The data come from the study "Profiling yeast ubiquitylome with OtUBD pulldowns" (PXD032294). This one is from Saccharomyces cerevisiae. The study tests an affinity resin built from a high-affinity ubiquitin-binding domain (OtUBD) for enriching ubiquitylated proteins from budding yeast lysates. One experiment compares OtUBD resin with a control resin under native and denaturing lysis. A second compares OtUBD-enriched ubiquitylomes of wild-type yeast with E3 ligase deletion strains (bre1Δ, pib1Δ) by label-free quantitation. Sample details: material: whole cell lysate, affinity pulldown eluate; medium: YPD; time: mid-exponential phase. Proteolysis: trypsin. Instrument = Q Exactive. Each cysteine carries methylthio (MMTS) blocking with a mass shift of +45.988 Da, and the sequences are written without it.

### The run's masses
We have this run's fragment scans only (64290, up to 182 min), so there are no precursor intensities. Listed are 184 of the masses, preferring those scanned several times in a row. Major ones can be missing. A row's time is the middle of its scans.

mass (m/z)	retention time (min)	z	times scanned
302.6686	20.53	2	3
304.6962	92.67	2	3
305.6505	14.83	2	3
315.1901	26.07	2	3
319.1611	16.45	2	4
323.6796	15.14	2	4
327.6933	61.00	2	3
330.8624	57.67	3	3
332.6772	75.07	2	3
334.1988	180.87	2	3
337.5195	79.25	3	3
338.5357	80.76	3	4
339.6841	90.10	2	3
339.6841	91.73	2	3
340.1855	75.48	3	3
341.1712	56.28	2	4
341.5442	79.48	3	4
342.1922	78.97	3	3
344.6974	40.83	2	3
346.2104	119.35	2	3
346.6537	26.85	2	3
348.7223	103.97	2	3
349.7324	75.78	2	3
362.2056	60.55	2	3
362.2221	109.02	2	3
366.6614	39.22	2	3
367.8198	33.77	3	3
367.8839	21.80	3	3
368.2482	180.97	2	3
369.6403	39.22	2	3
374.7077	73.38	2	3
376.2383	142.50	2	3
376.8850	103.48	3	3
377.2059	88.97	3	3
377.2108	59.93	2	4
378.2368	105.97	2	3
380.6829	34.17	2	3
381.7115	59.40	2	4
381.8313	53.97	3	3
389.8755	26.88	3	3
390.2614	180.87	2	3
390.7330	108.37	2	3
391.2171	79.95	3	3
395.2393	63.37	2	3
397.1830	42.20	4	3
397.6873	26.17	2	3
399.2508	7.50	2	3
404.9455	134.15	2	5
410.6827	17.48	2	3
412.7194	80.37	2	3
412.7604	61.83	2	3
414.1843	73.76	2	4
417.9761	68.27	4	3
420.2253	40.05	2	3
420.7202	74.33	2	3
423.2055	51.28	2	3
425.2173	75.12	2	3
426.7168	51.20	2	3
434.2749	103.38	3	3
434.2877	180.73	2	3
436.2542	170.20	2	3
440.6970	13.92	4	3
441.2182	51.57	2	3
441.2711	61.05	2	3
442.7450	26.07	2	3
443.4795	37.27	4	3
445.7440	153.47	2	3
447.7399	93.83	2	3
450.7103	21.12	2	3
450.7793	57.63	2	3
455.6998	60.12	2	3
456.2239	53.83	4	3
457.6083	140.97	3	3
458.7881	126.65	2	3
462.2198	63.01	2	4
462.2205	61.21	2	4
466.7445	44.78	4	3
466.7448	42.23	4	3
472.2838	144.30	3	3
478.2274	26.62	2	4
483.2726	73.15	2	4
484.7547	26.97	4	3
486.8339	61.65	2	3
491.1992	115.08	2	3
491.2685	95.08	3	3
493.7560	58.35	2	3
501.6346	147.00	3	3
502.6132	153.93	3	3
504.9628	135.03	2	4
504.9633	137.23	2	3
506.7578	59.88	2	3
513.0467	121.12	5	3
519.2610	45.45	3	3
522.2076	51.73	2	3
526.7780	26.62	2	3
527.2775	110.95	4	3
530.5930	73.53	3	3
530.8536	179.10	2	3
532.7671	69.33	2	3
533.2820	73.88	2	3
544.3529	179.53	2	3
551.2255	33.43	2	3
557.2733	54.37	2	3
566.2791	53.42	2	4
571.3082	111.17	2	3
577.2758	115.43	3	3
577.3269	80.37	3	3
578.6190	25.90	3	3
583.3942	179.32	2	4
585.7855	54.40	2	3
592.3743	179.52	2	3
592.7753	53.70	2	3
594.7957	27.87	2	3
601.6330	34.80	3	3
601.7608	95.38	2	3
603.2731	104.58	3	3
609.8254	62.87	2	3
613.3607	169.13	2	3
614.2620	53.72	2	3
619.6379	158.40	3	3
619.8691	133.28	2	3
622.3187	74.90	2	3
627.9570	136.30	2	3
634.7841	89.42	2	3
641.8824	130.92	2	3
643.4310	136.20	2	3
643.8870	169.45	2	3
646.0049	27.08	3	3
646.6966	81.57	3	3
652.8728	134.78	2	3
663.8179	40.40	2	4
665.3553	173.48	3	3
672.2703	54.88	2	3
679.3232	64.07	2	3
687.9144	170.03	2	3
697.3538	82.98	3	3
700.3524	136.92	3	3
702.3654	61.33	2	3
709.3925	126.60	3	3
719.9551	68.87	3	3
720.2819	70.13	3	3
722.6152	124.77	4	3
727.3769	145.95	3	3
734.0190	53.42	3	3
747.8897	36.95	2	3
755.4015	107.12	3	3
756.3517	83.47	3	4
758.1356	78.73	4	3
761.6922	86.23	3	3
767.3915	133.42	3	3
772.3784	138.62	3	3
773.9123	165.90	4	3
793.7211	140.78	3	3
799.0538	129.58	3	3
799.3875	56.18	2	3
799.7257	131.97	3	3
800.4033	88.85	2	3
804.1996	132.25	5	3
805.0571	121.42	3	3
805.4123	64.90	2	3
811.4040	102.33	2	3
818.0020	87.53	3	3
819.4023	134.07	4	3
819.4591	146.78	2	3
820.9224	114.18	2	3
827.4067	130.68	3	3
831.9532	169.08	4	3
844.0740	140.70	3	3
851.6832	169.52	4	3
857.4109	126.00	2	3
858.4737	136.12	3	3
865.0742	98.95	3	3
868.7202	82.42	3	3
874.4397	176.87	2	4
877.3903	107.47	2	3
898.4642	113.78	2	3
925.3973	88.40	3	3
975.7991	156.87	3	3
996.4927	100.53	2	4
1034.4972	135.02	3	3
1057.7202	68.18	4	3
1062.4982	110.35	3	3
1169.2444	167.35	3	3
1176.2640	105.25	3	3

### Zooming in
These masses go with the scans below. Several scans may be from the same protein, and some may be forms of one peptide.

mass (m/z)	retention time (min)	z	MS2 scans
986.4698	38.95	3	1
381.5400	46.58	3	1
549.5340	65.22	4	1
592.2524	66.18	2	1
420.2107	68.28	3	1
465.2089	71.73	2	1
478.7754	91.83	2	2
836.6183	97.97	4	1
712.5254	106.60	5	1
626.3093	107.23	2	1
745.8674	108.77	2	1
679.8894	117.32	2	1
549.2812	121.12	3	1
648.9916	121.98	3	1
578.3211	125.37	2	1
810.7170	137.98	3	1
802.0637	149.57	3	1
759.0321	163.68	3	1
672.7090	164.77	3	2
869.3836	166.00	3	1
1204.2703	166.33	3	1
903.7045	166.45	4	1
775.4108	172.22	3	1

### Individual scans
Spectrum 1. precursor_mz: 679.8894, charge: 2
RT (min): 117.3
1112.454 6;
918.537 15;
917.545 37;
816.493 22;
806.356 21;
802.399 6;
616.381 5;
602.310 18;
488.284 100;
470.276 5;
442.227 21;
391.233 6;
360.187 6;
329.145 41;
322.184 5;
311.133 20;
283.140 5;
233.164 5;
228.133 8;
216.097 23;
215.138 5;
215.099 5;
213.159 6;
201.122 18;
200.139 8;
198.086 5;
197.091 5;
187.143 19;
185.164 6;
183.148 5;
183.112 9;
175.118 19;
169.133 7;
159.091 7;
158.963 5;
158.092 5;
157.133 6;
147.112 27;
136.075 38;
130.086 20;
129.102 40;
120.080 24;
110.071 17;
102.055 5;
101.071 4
Peak labels: 120.080 is Imm-F | 129.102 is y1-H2O | 130.086 is y1-NH3 | 147.112 is y1 | 183.112 is int SL-H2O | 187.143 is int LT-CO | 197.091 is b2-H2O | 198.086 is int TN-H2O | 200.139 is int NL-CO | 201.122 is int SL | 215.099 is b2 | 215.138 is int LT | 216.097 is int TN | 228.133 is int NL | 311.133 is b3-H2O | 329.145 is b3 | 391.233 is y3 | 442.227 is b4 | 470.276 is y4-H2O | 488.284 is y4 | 616.381 is y5 | 816.493 is y7 | 917.545 is y8
Putative peptide: [Acetyl]-ATNLTSLKPPFK (99%)
Protein: Cytokinesis protein 3 (CYK3, Q07533)

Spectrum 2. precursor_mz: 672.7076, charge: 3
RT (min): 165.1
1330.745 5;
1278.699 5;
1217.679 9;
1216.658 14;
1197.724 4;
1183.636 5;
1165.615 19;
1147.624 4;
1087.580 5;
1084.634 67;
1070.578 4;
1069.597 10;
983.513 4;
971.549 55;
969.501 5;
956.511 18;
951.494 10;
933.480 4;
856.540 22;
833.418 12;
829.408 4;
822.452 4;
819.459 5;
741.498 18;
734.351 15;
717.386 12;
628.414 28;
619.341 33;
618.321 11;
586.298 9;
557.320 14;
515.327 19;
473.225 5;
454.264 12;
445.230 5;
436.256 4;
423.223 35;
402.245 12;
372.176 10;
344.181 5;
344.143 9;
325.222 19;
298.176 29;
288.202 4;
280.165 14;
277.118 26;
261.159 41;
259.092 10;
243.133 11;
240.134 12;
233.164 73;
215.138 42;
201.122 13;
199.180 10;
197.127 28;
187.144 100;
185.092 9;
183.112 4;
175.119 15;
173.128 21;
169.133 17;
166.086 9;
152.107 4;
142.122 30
Peak labels: no assignments
Putative peptide: no reliable match

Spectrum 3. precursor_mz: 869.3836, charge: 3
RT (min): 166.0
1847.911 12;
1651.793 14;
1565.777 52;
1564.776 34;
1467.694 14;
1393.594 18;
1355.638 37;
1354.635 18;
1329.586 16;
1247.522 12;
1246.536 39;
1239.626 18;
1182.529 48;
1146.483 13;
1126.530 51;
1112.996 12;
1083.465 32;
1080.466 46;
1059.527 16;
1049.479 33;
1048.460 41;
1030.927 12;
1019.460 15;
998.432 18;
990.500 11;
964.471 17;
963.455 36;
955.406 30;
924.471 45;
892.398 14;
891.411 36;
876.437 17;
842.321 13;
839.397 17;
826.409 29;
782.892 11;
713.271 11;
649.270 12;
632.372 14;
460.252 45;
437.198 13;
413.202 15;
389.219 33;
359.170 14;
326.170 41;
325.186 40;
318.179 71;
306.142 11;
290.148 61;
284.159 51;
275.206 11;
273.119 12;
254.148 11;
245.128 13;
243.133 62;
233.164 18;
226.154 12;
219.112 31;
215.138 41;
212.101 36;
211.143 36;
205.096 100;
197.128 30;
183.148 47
Peak labels: 205.096 is b2 | 273.119 is int TGN | 318.179 is b3 | 437.198 is y3 | 713.271 is y5 | 842.321 is y6 | 891.411 is y7-CH4SO | 955.406 is y7 | 1019.460 is y8-CH4SO | 1048.460 is y17-CH4SO++ | 1080.466 is y17++ | 1083.465 is y8 | 1182.529 is y9-CH4SO | 1246.536 is y9 | 1393.594 is y10
Putative peptide: GFLETGNLEDHFYQLEM[Oxidation]ELCR (99%)
Protein: V-type proton ATPase subunit d (VMA6, P32366)

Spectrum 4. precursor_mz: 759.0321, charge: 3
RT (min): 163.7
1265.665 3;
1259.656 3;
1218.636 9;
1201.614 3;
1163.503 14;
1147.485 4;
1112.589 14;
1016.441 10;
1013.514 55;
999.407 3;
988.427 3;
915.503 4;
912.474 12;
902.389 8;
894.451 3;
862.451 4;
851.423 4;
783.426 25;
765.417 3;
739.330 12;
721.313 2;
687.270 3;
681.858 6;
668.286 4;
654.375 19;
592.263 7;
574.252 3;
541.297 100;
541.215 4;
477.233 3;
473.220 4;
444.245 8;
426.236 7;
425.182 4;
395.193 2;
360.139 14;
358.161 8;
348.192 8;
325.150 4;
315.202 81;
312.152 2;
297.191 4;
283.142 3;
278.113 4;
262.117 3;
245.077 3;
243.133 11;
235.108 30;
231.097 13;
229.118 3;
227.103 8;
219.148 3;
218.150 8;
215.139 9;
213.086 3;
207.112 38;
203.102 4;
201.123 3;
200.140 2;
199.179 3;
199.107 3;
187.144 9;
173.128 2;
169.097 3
Peak labels: 169.097 is int PA | 199.107 is int PE-CO | 200.140 is y2-H2O | 201.123 is y2-NH3 | 203.102 is int TE-CO | 207.112 is a2 | 213.086 is int TE-H2O | 215.139 is int LE-CO | 218.150 is y2 | 227.103 is int PE | 231.097 is int TE | 235.108 is b2 | 243.133 is int LE | 245.077 is int ED | 262.117 is int NF | 278.113 is int YN | 297.191 is y3-H2O | 315.202 is y3 | 348.192 is b3 | 358.161 is int LED | 360.139 is int TEE | 395.193 is int PEPA | 425.182 is int FYN | 426.236 is y4-H2O | 444.245 is y4 | 477.233 is b4 | 541.297 is y5 | 574.252 is b5-H2O | 592.263 is b5 | 654.375 is y6 | 721.313 is b6-H2O | 739.330 is b6 | 765.417 is y7-H2O | 783.426 is y7 | 894.451 is y8-H2O | 902.389 is b7 | 912.474 is y8 | 999.407 is b8-NH3 | 1013.514 is y9 | 1016.441 is b8 | 1112.589 is y10 | 1163.503 is b9 | 1259.656 is y11
Putative peptide: AYLEDFYNFVTEEIPEPAK (99%)
Protein: V-type proton ATPase subunit d (VMA6, P32366)

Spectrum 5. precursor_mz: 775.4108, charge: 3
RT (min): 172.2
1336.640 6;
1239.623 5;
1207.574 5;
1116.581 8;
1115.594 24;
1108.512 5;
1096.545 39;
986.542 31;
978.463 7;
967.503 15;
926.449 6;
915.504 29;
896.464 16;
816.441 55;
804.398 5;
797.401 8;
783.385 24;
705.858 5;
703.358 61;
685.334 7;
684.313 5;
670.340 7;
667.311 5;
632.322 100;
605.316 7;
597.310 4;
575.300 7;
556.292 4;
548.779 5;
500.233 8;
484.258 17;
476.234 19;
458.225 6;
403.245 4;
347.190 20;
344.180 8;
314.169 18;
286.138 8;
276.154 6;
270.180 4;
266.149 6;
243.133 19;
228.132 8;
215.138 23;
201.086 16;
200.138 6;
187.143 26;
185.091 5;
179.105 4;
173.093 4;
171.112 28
Peak labels: 171.112 is b2 | 270.180 is b3 | 276.154 is y2 | 286.138 is int AVD | 314.169 is int LAE | 347.190 is y3 | 458.225 is y4-H2O | 476.234 is y4 | 500.233 is b5 | 684.313 is b7 | 783.385 is b8 | 896.464 is b9 | 967.503 is b10 | 1096.545 is b11
Putative peptide: VAVDDPSVLAEVEAVLAGIEAEK (95%)
Protein: a variant or close relative of High-affinity hexose transporter HXT7 (HXT7, P39004)

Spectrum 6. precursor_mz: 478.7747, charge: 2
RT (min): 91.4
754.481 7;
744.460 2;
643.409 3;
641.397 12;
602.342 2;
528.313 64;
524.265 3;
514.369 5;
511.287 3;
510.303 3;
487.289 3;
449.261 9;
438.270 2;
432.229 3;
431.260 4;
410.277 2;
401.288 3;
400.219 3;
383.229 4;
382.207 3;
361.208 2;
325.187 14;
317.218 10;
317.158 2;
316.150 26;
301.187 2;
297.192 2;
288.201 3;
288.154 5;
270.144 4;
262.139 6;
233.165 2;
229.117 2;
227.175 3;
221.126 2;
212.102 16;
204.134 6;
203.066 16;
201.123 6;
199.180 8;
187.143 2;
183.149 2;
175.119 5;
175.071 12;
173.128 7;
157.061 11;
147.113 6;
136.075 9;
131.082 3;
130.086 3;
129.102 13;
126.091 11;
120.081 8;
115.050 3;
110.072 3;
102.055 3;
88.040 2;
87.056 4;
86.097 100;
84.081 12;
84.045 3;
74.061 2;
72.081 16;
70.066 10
Peak labels: 70.066 is Imm-P | 84.081 is Imm-K-NH3 | 86.097 is Imm-L/I | 87.056 is Imm-N | 88.040 is Imm-D | 129.102 is y1-H2O | 130.086 is y1-NH3 | 147.113 is y1 | 175.071 is a2 | 199.180 is int LL-CO | 201.123 is int DL-CO | 203.066 is b2 | 204.134 is y2 | 212.102 is int PN | 227.175 is int LL | 229.117 is int DL | 288.154 is a3 | 316.150 is b3 | 317.218 is y3 | 325.187 is int LPN | 382.207 is int PNIG | 431.260 is y4 | 438.270 is int LLPN | 511.287 is y5-NH3 | 528.313 is y5 | 641.397 is y6 | 754.481 is y7
Putative peptide: SDLLPNIGK (99%)
Protein: V-type proton ATPase subunit d (VMA6, P32366)

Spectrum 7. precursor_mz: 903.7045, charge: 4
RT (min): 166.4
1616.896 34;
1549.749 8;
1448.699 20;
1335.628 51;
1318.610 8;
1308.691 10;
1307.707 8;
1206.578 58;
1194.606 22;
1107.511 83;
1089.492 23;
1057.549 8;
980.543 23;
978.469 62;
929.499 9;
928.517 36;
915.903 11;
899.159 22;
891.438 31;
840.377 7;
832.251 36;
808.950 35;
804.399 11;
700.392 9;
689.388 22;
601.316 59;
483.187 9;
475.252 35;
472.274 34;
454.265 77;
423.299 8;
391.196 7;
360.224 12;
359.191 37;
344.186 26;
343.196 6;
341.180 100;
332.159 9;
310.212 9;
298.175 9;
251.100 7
Peak labels: 391.196 is b3 | 808.950 is y14++ | 980.543 is y17++ | 1057.549 is y9 | 1194.606 is y10 | 1616.896 is y14
Putative peptide: LNYWQDVYGFDYSPFVPLVLHEPIVDTVER with an M+1 precursor (60%)
Protein: Protein arginine N-methyltransferase 1 (HMT1, P38074), if the peptide is right

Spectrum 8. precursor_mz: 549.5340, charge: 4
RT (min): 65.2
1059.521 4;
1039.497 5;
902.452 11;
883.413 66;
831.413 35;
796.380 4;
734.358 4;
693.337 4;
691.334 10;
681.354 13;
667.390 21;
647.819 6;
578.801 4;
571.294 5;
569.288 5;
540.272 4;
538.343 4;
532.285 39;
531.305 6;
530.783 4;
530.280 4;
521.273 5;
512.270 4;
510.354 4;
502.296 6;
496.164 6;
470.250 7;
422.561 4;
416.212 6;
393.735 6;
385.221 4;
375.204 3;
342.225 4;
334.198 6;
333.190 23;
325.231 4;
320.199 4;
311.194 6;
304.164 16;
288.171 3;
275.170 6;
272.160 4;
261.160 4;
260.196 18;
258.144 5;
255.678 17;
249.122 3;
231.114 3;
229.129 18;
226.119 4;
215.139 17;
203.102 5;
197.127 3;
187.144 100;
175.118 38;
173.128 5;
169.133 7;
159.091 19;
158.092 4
Peak labels: 159.091 is Imm-W | 261.160 is b5-NH3++ | 272.160 is b7+++ | 333.190 is y2 | 334.198 is b6++ | 342.225 is b3 | 416.212 is y6++ | 470.250 is y3 | 510.354 is a5 | 521.273 is b10-H2O++ | 530.280 is b10++ | 530.783 is b10++ isotope | 538.343 is b5 | 571.294 is y4 | 578.801 is b11++ | 647.819 is y11++ | 667.390 is b6 | 691.334 is y12++ | 734.358 is y5 | 831.413 is y6 | 902.452 is y7 | 1039.497 is y8
Putative peptide: GKRPVEFSTGPHAPYTHWK (99%)
Protein: Protein arginine N-methyltransferase 1 (HMT1, P38074)

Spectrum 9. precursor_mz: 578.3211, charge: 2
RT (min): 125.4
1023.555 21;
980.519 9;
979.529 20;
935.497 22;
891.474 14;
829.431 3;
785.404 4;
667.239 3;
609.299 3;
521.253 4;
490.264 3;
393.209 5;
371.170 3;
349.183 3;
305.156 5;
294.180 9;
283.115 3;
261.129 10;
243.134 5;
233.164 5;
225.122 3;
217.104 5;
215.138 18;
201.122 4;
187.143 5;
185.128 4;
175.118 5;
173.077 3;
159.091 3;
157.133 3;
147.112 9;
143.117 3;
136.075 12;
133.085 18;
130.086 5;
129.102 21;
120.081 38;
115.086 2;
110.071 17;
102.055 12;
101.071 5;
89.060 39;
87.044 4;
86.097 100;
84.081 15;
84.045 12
Peak labels: no assignments
Putative peptide: no confident match

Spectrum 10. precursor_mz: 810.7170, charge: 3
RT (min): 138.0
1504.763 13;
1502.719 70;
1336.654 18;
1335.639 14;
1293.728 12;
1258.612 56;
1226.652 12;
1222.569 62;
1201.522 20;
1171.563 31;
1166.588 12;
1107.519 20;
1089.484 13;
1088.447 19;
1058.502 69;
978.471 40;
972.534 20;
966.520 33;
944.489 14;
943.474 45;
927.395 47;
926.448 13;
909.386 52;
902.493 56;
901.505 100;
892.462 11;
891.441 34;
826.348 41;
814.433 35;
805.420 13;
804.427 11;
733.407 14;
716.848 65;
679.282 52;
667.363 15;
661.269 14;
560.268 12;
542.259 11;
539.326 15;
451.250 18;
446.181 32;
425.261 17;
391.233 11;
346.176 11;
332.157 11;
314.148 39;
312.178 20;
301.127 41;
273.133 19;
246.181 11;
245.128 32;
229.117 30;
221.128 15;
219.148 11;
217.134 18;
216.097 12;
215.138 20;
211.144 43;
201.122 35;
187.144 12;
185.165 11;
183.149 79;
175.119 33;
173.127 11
Peak labels: 175.119 is y1 | 273.133 is a2 | 301.127 is b2 | 312.178 is y2 | 314.148 is int PFS-H2O | 332.157 is int PFS | 346.176 is int FTP | 425.261 is y3 | 446.181 is b3-H2O | 560.268 is int PFSLD | 661.269 is b5-H2O | 667.363 is y5 | 679.282 is b5 | 814.433 is y6 | 826.348 is b6 | 909.386 is b7-H2O | 926.448 is y7-NH3 | 927.395 is b7 | 943.474 is y7 | 1058.502 is y8 | 1258.612 is y10 | 1502.719 is y12
Putative peptide: HYYSQFTPFSLDEFNQIHR with an M+1 precursor (99%)
Protein: 6-phosphofructo-2-kinase 2 (PFK27, Q12471)

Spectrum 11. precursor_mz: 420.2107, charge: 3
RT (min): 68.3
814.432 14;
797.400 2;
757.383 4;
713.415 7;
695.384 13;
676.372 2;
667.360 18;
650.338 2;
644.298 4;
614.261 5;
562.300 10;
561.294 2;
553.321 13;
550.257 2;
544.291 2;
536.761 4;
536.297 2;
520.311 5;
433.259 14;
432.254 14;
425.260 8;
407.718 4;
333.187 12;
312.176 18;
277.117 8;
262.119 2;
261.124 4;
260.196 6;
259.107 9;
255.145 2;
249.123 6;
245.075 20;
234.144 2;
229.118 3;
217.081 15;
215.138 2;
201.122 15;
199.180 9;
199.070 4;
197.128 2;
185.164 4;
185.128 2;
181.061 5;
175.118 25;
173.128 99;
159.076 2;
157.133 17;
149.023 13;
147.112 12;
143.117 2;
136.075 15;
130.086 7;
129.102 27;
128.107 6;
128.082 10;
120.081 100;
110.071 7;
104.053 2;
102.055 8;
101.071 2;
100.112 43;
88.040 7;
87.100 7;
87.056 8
Peak labels: 87.056 is Imm-N | 88.040 is Imm-D | 101.071 is Imm-Q | 102.055 is Imm-E | 110.071 is Imm-H | 120.081 is Imm-F | 173.128 is a2 | 175.118 is y1 | 201.122 is b2 | 217.081 is int DE-CO | 229.118 is int LD | 245.075 is int DE | 249.123 is int EF-CO | 259.107 is int EF-H2O | 262.119 is int FN | 277.117 is int EF | 312.176 is y2 | 407.718 is y6++ | 425.260 is y3 | 536.297 is y4-NH3 | 553.321 is y4 | 650.338 is y5-NH3 | 667.360 is y5 | 797.400 is y6-NH3 | 814.432 is y6
Putative peptide: SLDEFNQIHR (99%)
Protein: 6-phosphofructo-2-kinase 2 (PFK27, Q12471)

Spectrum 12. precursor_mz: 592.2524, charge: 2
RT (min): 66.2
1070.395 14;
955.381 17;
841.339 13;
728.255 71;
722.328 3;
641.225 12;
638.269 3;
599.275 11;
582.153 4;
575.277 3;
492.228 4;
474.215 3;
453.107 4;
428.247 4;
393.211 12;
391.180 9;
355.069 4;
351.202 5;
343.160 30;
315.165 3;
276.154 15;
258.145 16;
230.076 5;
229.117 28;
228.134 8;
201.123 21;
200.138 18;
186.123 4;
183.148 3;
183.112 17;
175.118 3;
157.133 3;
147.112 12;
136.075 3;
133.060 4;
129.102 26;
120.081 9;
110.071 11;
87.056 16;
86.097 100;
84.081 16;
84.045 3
Peak labels: 84.045 is Imm-E-H2O | 84.081 is Imm-K-NH3 | 86.097 is Imm-L/I | 87.056 is Imm-N | 129.102 is y1-H2O | 147.112 is y1 | 200.138 is int NI-CO | 201.123 is a2 | 228.134 is int NI | 229.117 is b2 | 230.076 is int DN | 258.145 is y2-H2O | 276.154 is y2 | 315.165 is a3 | 343.160 is b3 | 391.180 is y3 | 453.107 is int SCTD | 474.215 is y4-H2O | 492.228 is y4 | 641.225 is y5 | 728.255 is y6 | 841.339 is y7 | 955.381 is y8
Putative peptide: LDNISCTDEK (99%)
Protein: LSM complex subunit LSM2 (LSM2, P38203)

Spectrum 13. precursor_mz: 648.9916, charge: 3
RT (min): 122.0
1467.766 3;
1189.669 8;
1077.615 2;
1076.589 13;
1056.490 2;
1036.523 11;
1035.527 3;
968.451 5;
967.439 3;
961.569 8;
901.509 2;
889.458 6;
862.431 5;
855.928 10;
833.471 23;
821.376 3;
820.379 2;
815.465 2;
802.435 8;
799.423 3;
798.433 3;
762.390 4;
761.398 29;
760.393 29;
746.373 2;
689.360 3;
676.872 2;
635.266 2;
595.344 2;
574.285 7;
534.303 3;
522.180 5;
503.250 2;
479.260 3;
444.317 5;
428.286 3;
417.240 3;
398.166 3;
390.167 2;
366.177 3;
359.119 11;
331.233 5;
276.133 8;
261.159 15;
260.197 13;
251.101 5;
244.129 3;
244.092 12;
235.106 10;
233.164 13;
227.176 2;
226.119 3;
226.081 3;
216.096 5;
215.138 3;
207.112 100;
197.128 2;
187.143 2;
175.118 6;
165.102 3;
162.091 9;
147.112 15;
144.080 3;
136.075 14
Peak labels: 136.075 is Imm-Y | 147.112 is y1 | 207.112 is a2 | 216.096 is int NE-CO | 226.081 is int NE-H2O | 235.106 is b2 | 244.092 is int NE | 244.129 is int DK | 260.197 is y2 | 331.233 is y3 | 359.119 is int NED | 390.167 is int PYE | 417.240 is y7++ | 444.317 is y4 | 503.250 is int PYEL | 522.180 is int NEDY | 574.285 is int PYELA | 595.344 is y10++ | 676.872 is y11++ | 815.465 is y7-H2O | 833.471 is y7 | 855.928 is y14++ | 961.569 is y8 | 1076.589 is y9 | 1189.669 is y10 | 1467.766 is y12
Putative peptide: SFNEDYLDKPYELAIK (99%)
Protein: 6-phosphofructo-2-kinase 2 (PFK27, Q12471)

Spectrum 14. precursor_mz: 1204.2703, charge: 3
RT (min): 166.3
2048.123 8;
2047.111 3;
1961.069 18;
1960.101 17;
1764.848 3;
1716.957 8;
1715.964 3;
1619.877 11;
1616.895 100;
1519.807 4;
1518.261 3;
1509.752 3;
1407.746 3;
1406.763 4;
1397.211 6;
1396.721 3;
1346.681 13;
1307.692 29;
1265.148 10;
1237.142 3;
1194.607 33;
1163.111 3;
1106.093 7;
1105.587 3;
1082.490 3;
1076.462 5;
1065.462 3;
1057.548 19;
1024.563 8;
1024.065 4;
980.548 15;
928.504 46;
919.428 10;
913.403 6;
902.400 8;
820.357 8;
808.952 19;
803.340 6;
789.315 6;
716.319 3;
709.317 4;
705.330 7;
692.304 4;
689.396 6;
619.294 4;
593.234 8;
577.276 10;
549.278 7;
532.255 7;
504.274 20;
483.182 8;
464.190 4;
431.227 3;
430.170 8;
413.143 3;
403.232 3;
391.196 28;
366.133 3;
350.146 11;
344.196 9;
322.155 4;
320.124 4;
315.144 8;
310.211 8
Peak labels: 310.211 is int VPL | 315.144 is int WQ | 320.124 is int GFD | 322.155 is int YW-CO | 344.196 is int PFV | 350.146 is int YW | 391.196 is b3 | 403.232 is y3 | 430.170 is int WQD | 431.227 is int SPFV | 464.190 is int NYW | 483.182 is int YGFD | 504.274 is y4 | 549.278 is a4 | 577.276 is b4 | 593.234 is int YWQD | 619.294 is y5 | 689.396 is int PLVLHE | 705.330 is b5 | 803.340 is b6-NH3 | 808.952 is y14++ | 820.357 is b6 | 902.400 is b7-NH3 | 919.428 is b7 | 928.504 is y8 | 980.548 is y17++ | 1024.065 is y18++ | 1024.563 is y18++ isotope | 1057.548 is y9 | 1065.462 is b8-NH3 | 1082.490 is b8 | 1105.587 is y19++ | 1106.093 is y19++ isotope | 1163.111 is y20++ | 1194.607 is y10 | 1265.148 is y22++ | 1307.692 is y11 | 1346.681 is y23++ | 1406.763 is y12 | 1616.895 is y14 | 1715.964 is y15 | 1960.101 is y17 | 2047.111 is y18
Putative peptide: LNYWQDVYGFDYSPFVPLVLHEPIVDTVER (99%)
Protein: Protein arginine N-methyltransferase 1 (HMT1, P38074)

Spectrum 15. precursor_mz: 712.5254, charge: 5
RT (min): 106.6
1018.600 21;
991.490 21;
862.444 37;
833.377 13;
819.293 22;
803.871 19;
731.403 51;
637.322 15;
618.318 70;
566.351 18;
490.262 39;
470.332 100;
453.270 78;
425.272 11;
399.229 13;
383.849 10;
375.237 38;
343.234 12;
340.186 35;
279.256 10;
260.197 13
Peak labels: 343.234 is b3 | 375.237 is y3 | 490.262 is y4 | 618.318 is y5 | 731.403 is y6 | 862.444 is y7 | 991.490 is y8
Putative peptide: TKLSESEQHYFN[Deamidated]SYDHYGIHEEMLQDTVR with an M+1 precursor (50%); alternatively TKLSESEQHYFNSYDHYGIHEEMLQDTVR with an M+2 precursor (25%); alternatively TKLSESEQ[Deamidated]HYFNSYDHYGIHEEMLQDTVR with an M+1 precursor (15%)
Protein: Protein arginine N-methyltransferase 1 (HMT1, P38074)

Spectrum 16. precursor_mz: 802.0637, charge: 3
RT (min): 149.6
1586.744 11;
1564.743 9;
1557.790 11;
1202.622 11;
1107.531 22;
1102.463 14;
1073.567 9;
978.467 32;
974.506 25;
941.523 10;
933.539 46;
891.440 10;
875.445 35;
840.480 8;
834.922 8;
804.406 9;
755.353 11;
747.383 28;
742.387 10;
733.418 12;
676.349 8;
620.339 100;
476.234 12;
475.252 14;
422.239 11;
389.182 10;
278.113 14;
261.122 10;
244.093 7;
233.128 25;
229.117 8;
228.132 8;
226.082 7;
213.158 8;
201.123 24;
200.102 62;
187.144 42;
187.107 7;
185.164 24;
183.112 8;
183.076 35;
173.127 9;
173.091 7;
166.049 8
Peak labels: 187.107 is b2 | 389.182 is int AVM[Oxidation]A | 476.234 is y4 | 676.349 is y6 | 742.387 is y14-H2O++ | 747.383 is y7 | 755.353 is b8 | 875.445 is y8 | 974.506 is y9 | 1073.567 is y10 | 1102.463 is b11 | 1202.622 is y11
Putative peptide: VSADDPAVM[Oxidation]AEVEVVQATVEAEK with an M+1 precursor (90%)
Protein: Low-affinity glucose transporter HXT4 (HXT4, P32467)

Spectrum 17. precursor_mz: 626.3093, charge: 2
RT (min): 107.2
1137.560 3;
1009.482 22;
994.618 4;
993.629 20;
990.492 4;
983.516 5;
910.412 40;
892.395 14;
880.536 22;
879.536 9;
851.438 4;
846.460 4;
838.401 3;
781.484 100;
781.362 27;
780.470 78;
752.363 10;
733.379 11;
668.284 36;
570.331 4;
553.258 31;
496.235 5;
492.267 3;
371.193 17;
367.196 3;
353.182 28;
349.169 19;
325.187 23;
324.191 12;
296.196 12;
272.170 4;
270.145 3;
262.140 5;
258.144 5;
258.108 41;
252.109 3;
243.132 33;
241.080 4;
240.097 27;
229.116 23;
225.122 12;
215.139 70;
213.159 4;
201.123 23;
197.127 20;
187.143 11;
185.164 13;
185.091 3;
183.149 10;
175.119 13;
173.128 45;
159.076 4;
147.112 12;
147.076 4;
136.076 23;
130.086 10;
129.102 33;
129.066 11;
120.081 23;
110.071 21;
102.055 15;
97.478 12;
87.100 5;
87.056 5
Peak labels: 102.055 is a1 | 120.081 is Imm-F | 129.102 is y1-H2O | 130.086 is y1-NH3 | 147.112 is y1 | 215.139 is a2 | 225.122 is b2-H2O | 243.132 is b2 | 262.140 is y2 | 324.191 is b3-H2O | 349.169 is y3 | 496.235 is y4 | 553.258 is y5 | 668.284 is y6 | 781.362 is y7 | 892.395 is y8-H2O | 910.412 is y8 | 990.492 is b9 | 1009.482 is y9
Putative peptide: ELVELN[Deamidated]GFSDK (99%)
Protein: Protein arginine N-methyltransferase 1 (HMT1, P38074)

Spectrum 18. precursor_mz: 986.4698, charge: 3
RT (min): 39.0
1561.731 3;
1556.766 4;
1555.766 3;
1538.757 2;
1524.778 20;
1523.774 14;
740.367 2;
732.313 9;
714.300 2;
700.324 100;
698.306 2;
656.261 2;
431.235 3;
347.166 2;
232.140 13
Peak labels: no assignments
Putative peptide: not identified

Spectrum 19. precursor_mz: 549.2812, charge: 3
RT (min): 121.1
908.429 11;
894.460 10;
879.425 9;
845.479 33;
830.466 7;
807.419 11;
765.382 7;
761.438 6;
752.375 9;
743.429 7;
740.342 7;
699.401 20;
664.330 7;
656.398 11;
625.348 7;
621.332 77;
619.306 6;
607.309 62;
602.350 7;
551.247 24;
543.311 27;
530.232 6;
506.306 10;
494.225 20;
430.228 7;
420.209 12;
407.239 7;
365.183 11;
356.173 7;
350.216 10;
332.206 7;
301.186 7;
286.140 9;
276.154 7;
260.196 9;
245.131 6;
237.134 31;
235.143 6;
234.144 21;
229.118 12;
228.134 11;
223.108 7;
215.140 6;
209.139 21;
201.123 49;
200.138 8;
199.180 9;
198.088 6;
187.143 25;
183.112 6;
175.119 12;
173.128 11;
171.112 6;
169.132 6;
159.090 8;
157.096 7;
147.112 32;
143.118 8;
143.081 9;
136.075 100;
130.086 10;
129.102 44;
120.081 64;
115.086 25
Peak labels: 129.102 is y1-H2O | 130.086 is y1-NH3 | 147.112 is y1 | 200.138 is y2-H2O | 201.123 is y2-NH3 | 209.139 is a2 | 237.134 is b2 | 301.186 is y3-CH4SO | 332.206 is b3-H2O | 350.216 is b3 | 365.183 is y3 | 407.239 is b4 | 420.209 is b8++ | 430.228 is y4-CH4SO | 494.225 is y4 | 506.306 is b5 | 543.311 is y5-CH4SO | 607.309 is y5 | 621.332 is b6 | 656.398 is y6-CH4SO | 743.429 is y7-CH4SO | 752.375 is b7 | 807.419 is y7 | 894.460 is y8 | 908.429 is b9-H2O
Putative peptide: HVIGVDMSSIIEM[Oxidation]AK (99%)
Protein: Protein arginine N-methyltransferase 1 (HMT1, P38074)

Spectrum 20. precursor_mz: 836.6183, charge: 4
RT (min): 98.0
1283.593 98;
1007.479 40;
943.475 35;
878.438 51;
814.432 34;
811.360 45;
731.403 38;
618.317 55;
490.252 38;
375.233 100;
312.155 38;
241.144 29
Peak labels: 312.155 is b3-H2O | 375.233 is y3 | 618.317 is y5 | 731.403 is y6 | 811.360 is b7 | 878.438 is y7 | 943.475 is y8-CH4SO | 1007.479 is y8
Putative peptide: LSESEQHYFNSYDHYGIHEEM[Oxidation]LQDTVR (90%)
Protein: Protein arginine N-methyltransferase 1 (HMT1, P38074)

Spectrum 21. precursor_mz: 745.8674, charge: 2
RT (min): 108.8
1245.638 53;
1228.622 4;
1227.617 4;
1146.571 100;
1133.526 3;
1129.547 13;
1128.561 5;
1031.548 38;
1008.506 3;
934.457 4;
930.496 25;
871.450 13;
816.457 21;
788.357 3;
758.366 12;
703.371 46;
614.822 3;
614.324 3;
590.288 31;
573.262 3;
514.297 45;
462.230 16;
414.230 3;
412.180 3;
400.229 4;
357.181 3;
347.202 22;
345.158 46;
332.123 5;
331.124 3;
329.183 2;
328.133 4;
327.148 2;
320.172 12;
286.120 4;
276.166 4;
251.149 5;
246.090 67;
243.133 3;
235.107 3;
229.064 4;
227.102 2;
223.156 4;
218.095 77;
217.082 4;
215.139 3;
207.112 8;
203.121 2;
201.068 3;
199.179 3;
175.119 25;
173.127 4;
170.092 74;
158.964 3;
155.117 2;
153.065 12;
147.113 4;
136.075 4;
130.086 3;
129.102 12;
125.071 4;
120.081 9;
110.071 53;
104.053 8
Peak labels: 104.053 is Imm-M | 175.119 is y1 | 217.082 is int DT | 218.095 is a2 | 229.064 is b2-NH3 | 246.090 is b2 | 276.166 is y2 | 327.148 is b3-H2O | 328.133 is b3-NH3 | 329.183 is int TNL | 331.124 is int DTN | 345.158 is b3 | 347.202 is y3 | 462.230 is y4 | 573.262 is y5-NH3 | 590.288 is y5 | 614.324 is y11-H2O++ | 614.822 is y11-H2O++ isotope | 703.371 is y6 | 788.357 is b7 | 816.457 is y7 | 930.496 is y8 | 1031.548 is y9 | 1128.561 is y10-H2O | 1129.547 is y10-NH3 | 1146.571 is y10 | 1228.622 is y11-NH3 | 1245.638 is y11
Putative peptide: NMVDTNLLQDATR (99%)
Protein: LSM complex subunit LSM2 (LSM2, P38203)

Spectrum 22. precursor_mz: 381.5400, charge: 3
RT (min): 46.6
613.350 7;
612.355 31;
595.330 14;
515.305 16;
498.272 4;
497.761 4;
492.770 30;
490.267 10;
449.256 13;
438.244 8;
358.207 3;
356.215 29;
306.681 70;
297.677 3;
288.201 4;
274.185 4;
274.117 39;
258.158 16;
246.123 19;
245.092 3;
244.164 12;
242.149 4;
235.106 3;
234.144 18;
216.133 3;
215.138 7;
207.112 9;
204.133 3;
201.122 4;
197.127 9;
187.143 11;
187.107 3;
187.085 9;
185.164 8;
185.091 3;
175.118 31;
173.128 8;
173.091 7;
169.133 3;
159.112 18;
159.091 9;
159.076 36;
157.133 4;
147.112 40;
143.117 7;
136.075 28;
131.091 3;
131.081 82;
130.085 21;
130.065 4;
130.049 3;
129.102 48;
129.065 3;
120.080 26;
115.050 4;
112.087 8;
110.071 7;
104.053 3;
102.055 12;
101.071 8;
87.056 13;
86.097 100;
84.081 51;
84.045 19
Peak labels: 112.087 is Imm-R-NH3 | 131.081 is a2 | 159.076 is b2 | 159.091 is Imm-W | 175.118 is y1 | 258.158 is y4++ | 297.677 is y5-H2O++ | 306.681 is y5++ | 356.215 is y6++ | 438.244 is int PPSR | 449.256 is y7++ | 492.770 is y8++ | 498.272 is y4-NH3 | 515.305 is y4 | 595.330 is y5-NH3 | 612.355 is y5
Putative peptide: SASWVPPSRR (99%)
Protein: High-affinity hexose transporter HXT7 (HXT7, P39004) (or a close relative)

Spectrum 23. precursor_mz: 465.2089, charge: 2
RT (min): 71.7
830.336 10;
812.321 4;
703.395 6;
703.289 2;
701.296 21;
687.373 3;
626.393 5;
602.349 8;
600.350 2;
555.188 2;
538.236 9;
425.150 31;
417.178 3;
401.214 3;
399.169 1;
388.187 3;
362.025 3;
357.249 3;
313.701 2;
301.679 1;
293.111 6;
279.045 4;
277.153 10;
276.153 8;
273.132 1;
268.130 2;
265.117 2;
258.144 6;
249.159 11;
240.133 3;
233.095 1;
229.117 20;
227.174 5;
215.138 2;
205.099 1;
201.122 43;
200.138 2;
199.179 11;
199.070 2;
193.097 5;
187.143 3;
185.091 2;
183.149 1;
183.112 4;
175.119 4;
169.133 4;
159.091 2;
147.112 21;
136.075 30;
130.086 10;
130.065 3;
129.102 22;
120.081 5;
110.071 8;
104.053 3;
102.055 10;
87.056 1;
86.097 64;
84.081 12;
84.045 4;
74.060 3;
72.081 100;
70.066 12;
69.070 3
Peak labels: 72.081 is Imm-V | 84.045 is Imm-E-H2O | 84.081 is Imm-K-NH3 | 86.097 is Imm-L/I | 102.055 is Imm-E | 129.102 is y1-H2O | 130.086 is y1-NH3 | 136.075 is Imm-Y | 147.112 is y1 | 201.122 is a2 | 229.117 is b2 | 249.159 is int YI-CO | 258.144 is y2-H2O | 265.117 is int EY-CO | 276.153 is y2 | 277.153 is int YI | 279.045 is int CE | 293.111 is int EY | 425.150 is y3 | 538.236 is y4 | 555.188 is int EYIC | 701.296 is y5 | 812.321 is y6-H2O | 830.336 is y6
Putative peptide: VEYICEK (99%)
Protein: Serine hydroxymethyltransferase, cytosolic (SHM2, P37291)

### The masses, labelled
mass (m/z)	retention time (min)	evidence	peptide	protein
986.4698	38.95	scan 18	no label	-
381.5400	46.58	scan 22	SASWVPPSRR	HXT7 (or a close relative)
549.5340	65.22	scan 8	GKRPVEFSTGPHAPYTHWK	HMT1
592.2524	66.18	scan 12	LDNISCTDEK	LSM2
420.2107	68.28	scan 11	SLDEFNQIHR	PFK27
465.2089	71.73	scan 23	VEYICEK	SHM2
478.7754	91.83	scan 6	SDLLPNIGK	VMA6
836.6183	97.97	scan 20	LSESEQHYFNSYDHYGIHEEM[Oxidation]LQDTVR	HMT1
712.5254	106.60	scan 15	TKLSESEQHYFN[Deamidated]SYDHYGIHEEMLQDTVR with an M+1 precursor (uncertain)	HMT1
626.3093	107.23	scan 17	ELVELN[Deamidated]GFSDK	HMT1
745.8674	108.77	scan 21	NMVDTNLLQDATR	LSM2
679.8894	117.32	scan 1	[Acetyl]-ATNLTSLKPPFK	CYK3
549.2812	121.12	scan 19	HVIGVDMSSIIEM[Oxidation]AK	HMT1
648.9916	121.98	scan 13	SFNEDYLDKPYELAIK	PFK27
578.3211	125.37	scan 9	no label	-
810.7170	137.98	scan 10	HYYSQFTPFSLDEFNQIHR with an M+1 precursor	PFK27
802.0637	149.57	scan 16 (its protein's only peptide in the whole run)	VSADDPAVM[Oxidation]AEVEVVQATVEAEK with an M+1 precursor	HXT4 (rests on one peptide)
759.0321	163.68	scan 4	AYLEDFYNFVTEEIPEPAK	VMA6
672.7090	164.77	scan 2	no label	-
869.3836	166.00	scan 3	GFLETGNLEDHFYQLEM[Oxidation]ELCR	VMA6
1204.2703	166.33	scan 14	LNYWQDVYGFDYSPFVPLVLHEPIVDTVER	HMT1
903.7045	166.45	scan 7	LNYWQDVYGFDYSPFVPLVLHEPIVDTVER with an M+1 precursor (uncertain)	HMT1, if the peptide is right
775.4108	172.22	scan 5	VAVDDPSVLAEVEAVLAGIEAEK	a variant or close relative of HXT7

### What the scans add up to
- Scans 3, 4 and 6: 3 peptides of V-type proton ATPase subunit d (VMA6, P32366). These scans cover residues 187-205, 239-247 and 277-297 of its 345 residues.
- Scans 5 and 22: 2 peptides of High-affinity hexose transporter HXT7 (HXT7, P39004) or of its close relatives.
- Scans 8, 14, 15, 17, 19 and 20: 6 peptides of Protein arginine N-methyltransferase 1 (HMT1, P38074). These scans cover residues 14-42, 83-108, 183-212 and 267-285 of its 348 residues. Scan 7 may belong here too.
- Scans 10, 11 and 13: 3 peptides of 6-phosphofructo-2-kinase 2 (PFK27, Q12471). These scans cover residues 249-264 and 272-290 of its 397 residues.
- Scans 12 and 21: 2 peptides of LSM complex subunit LSM2 (LSM2, P38203). These scans cover residues 40-49 and 75-87 of its 95 residues.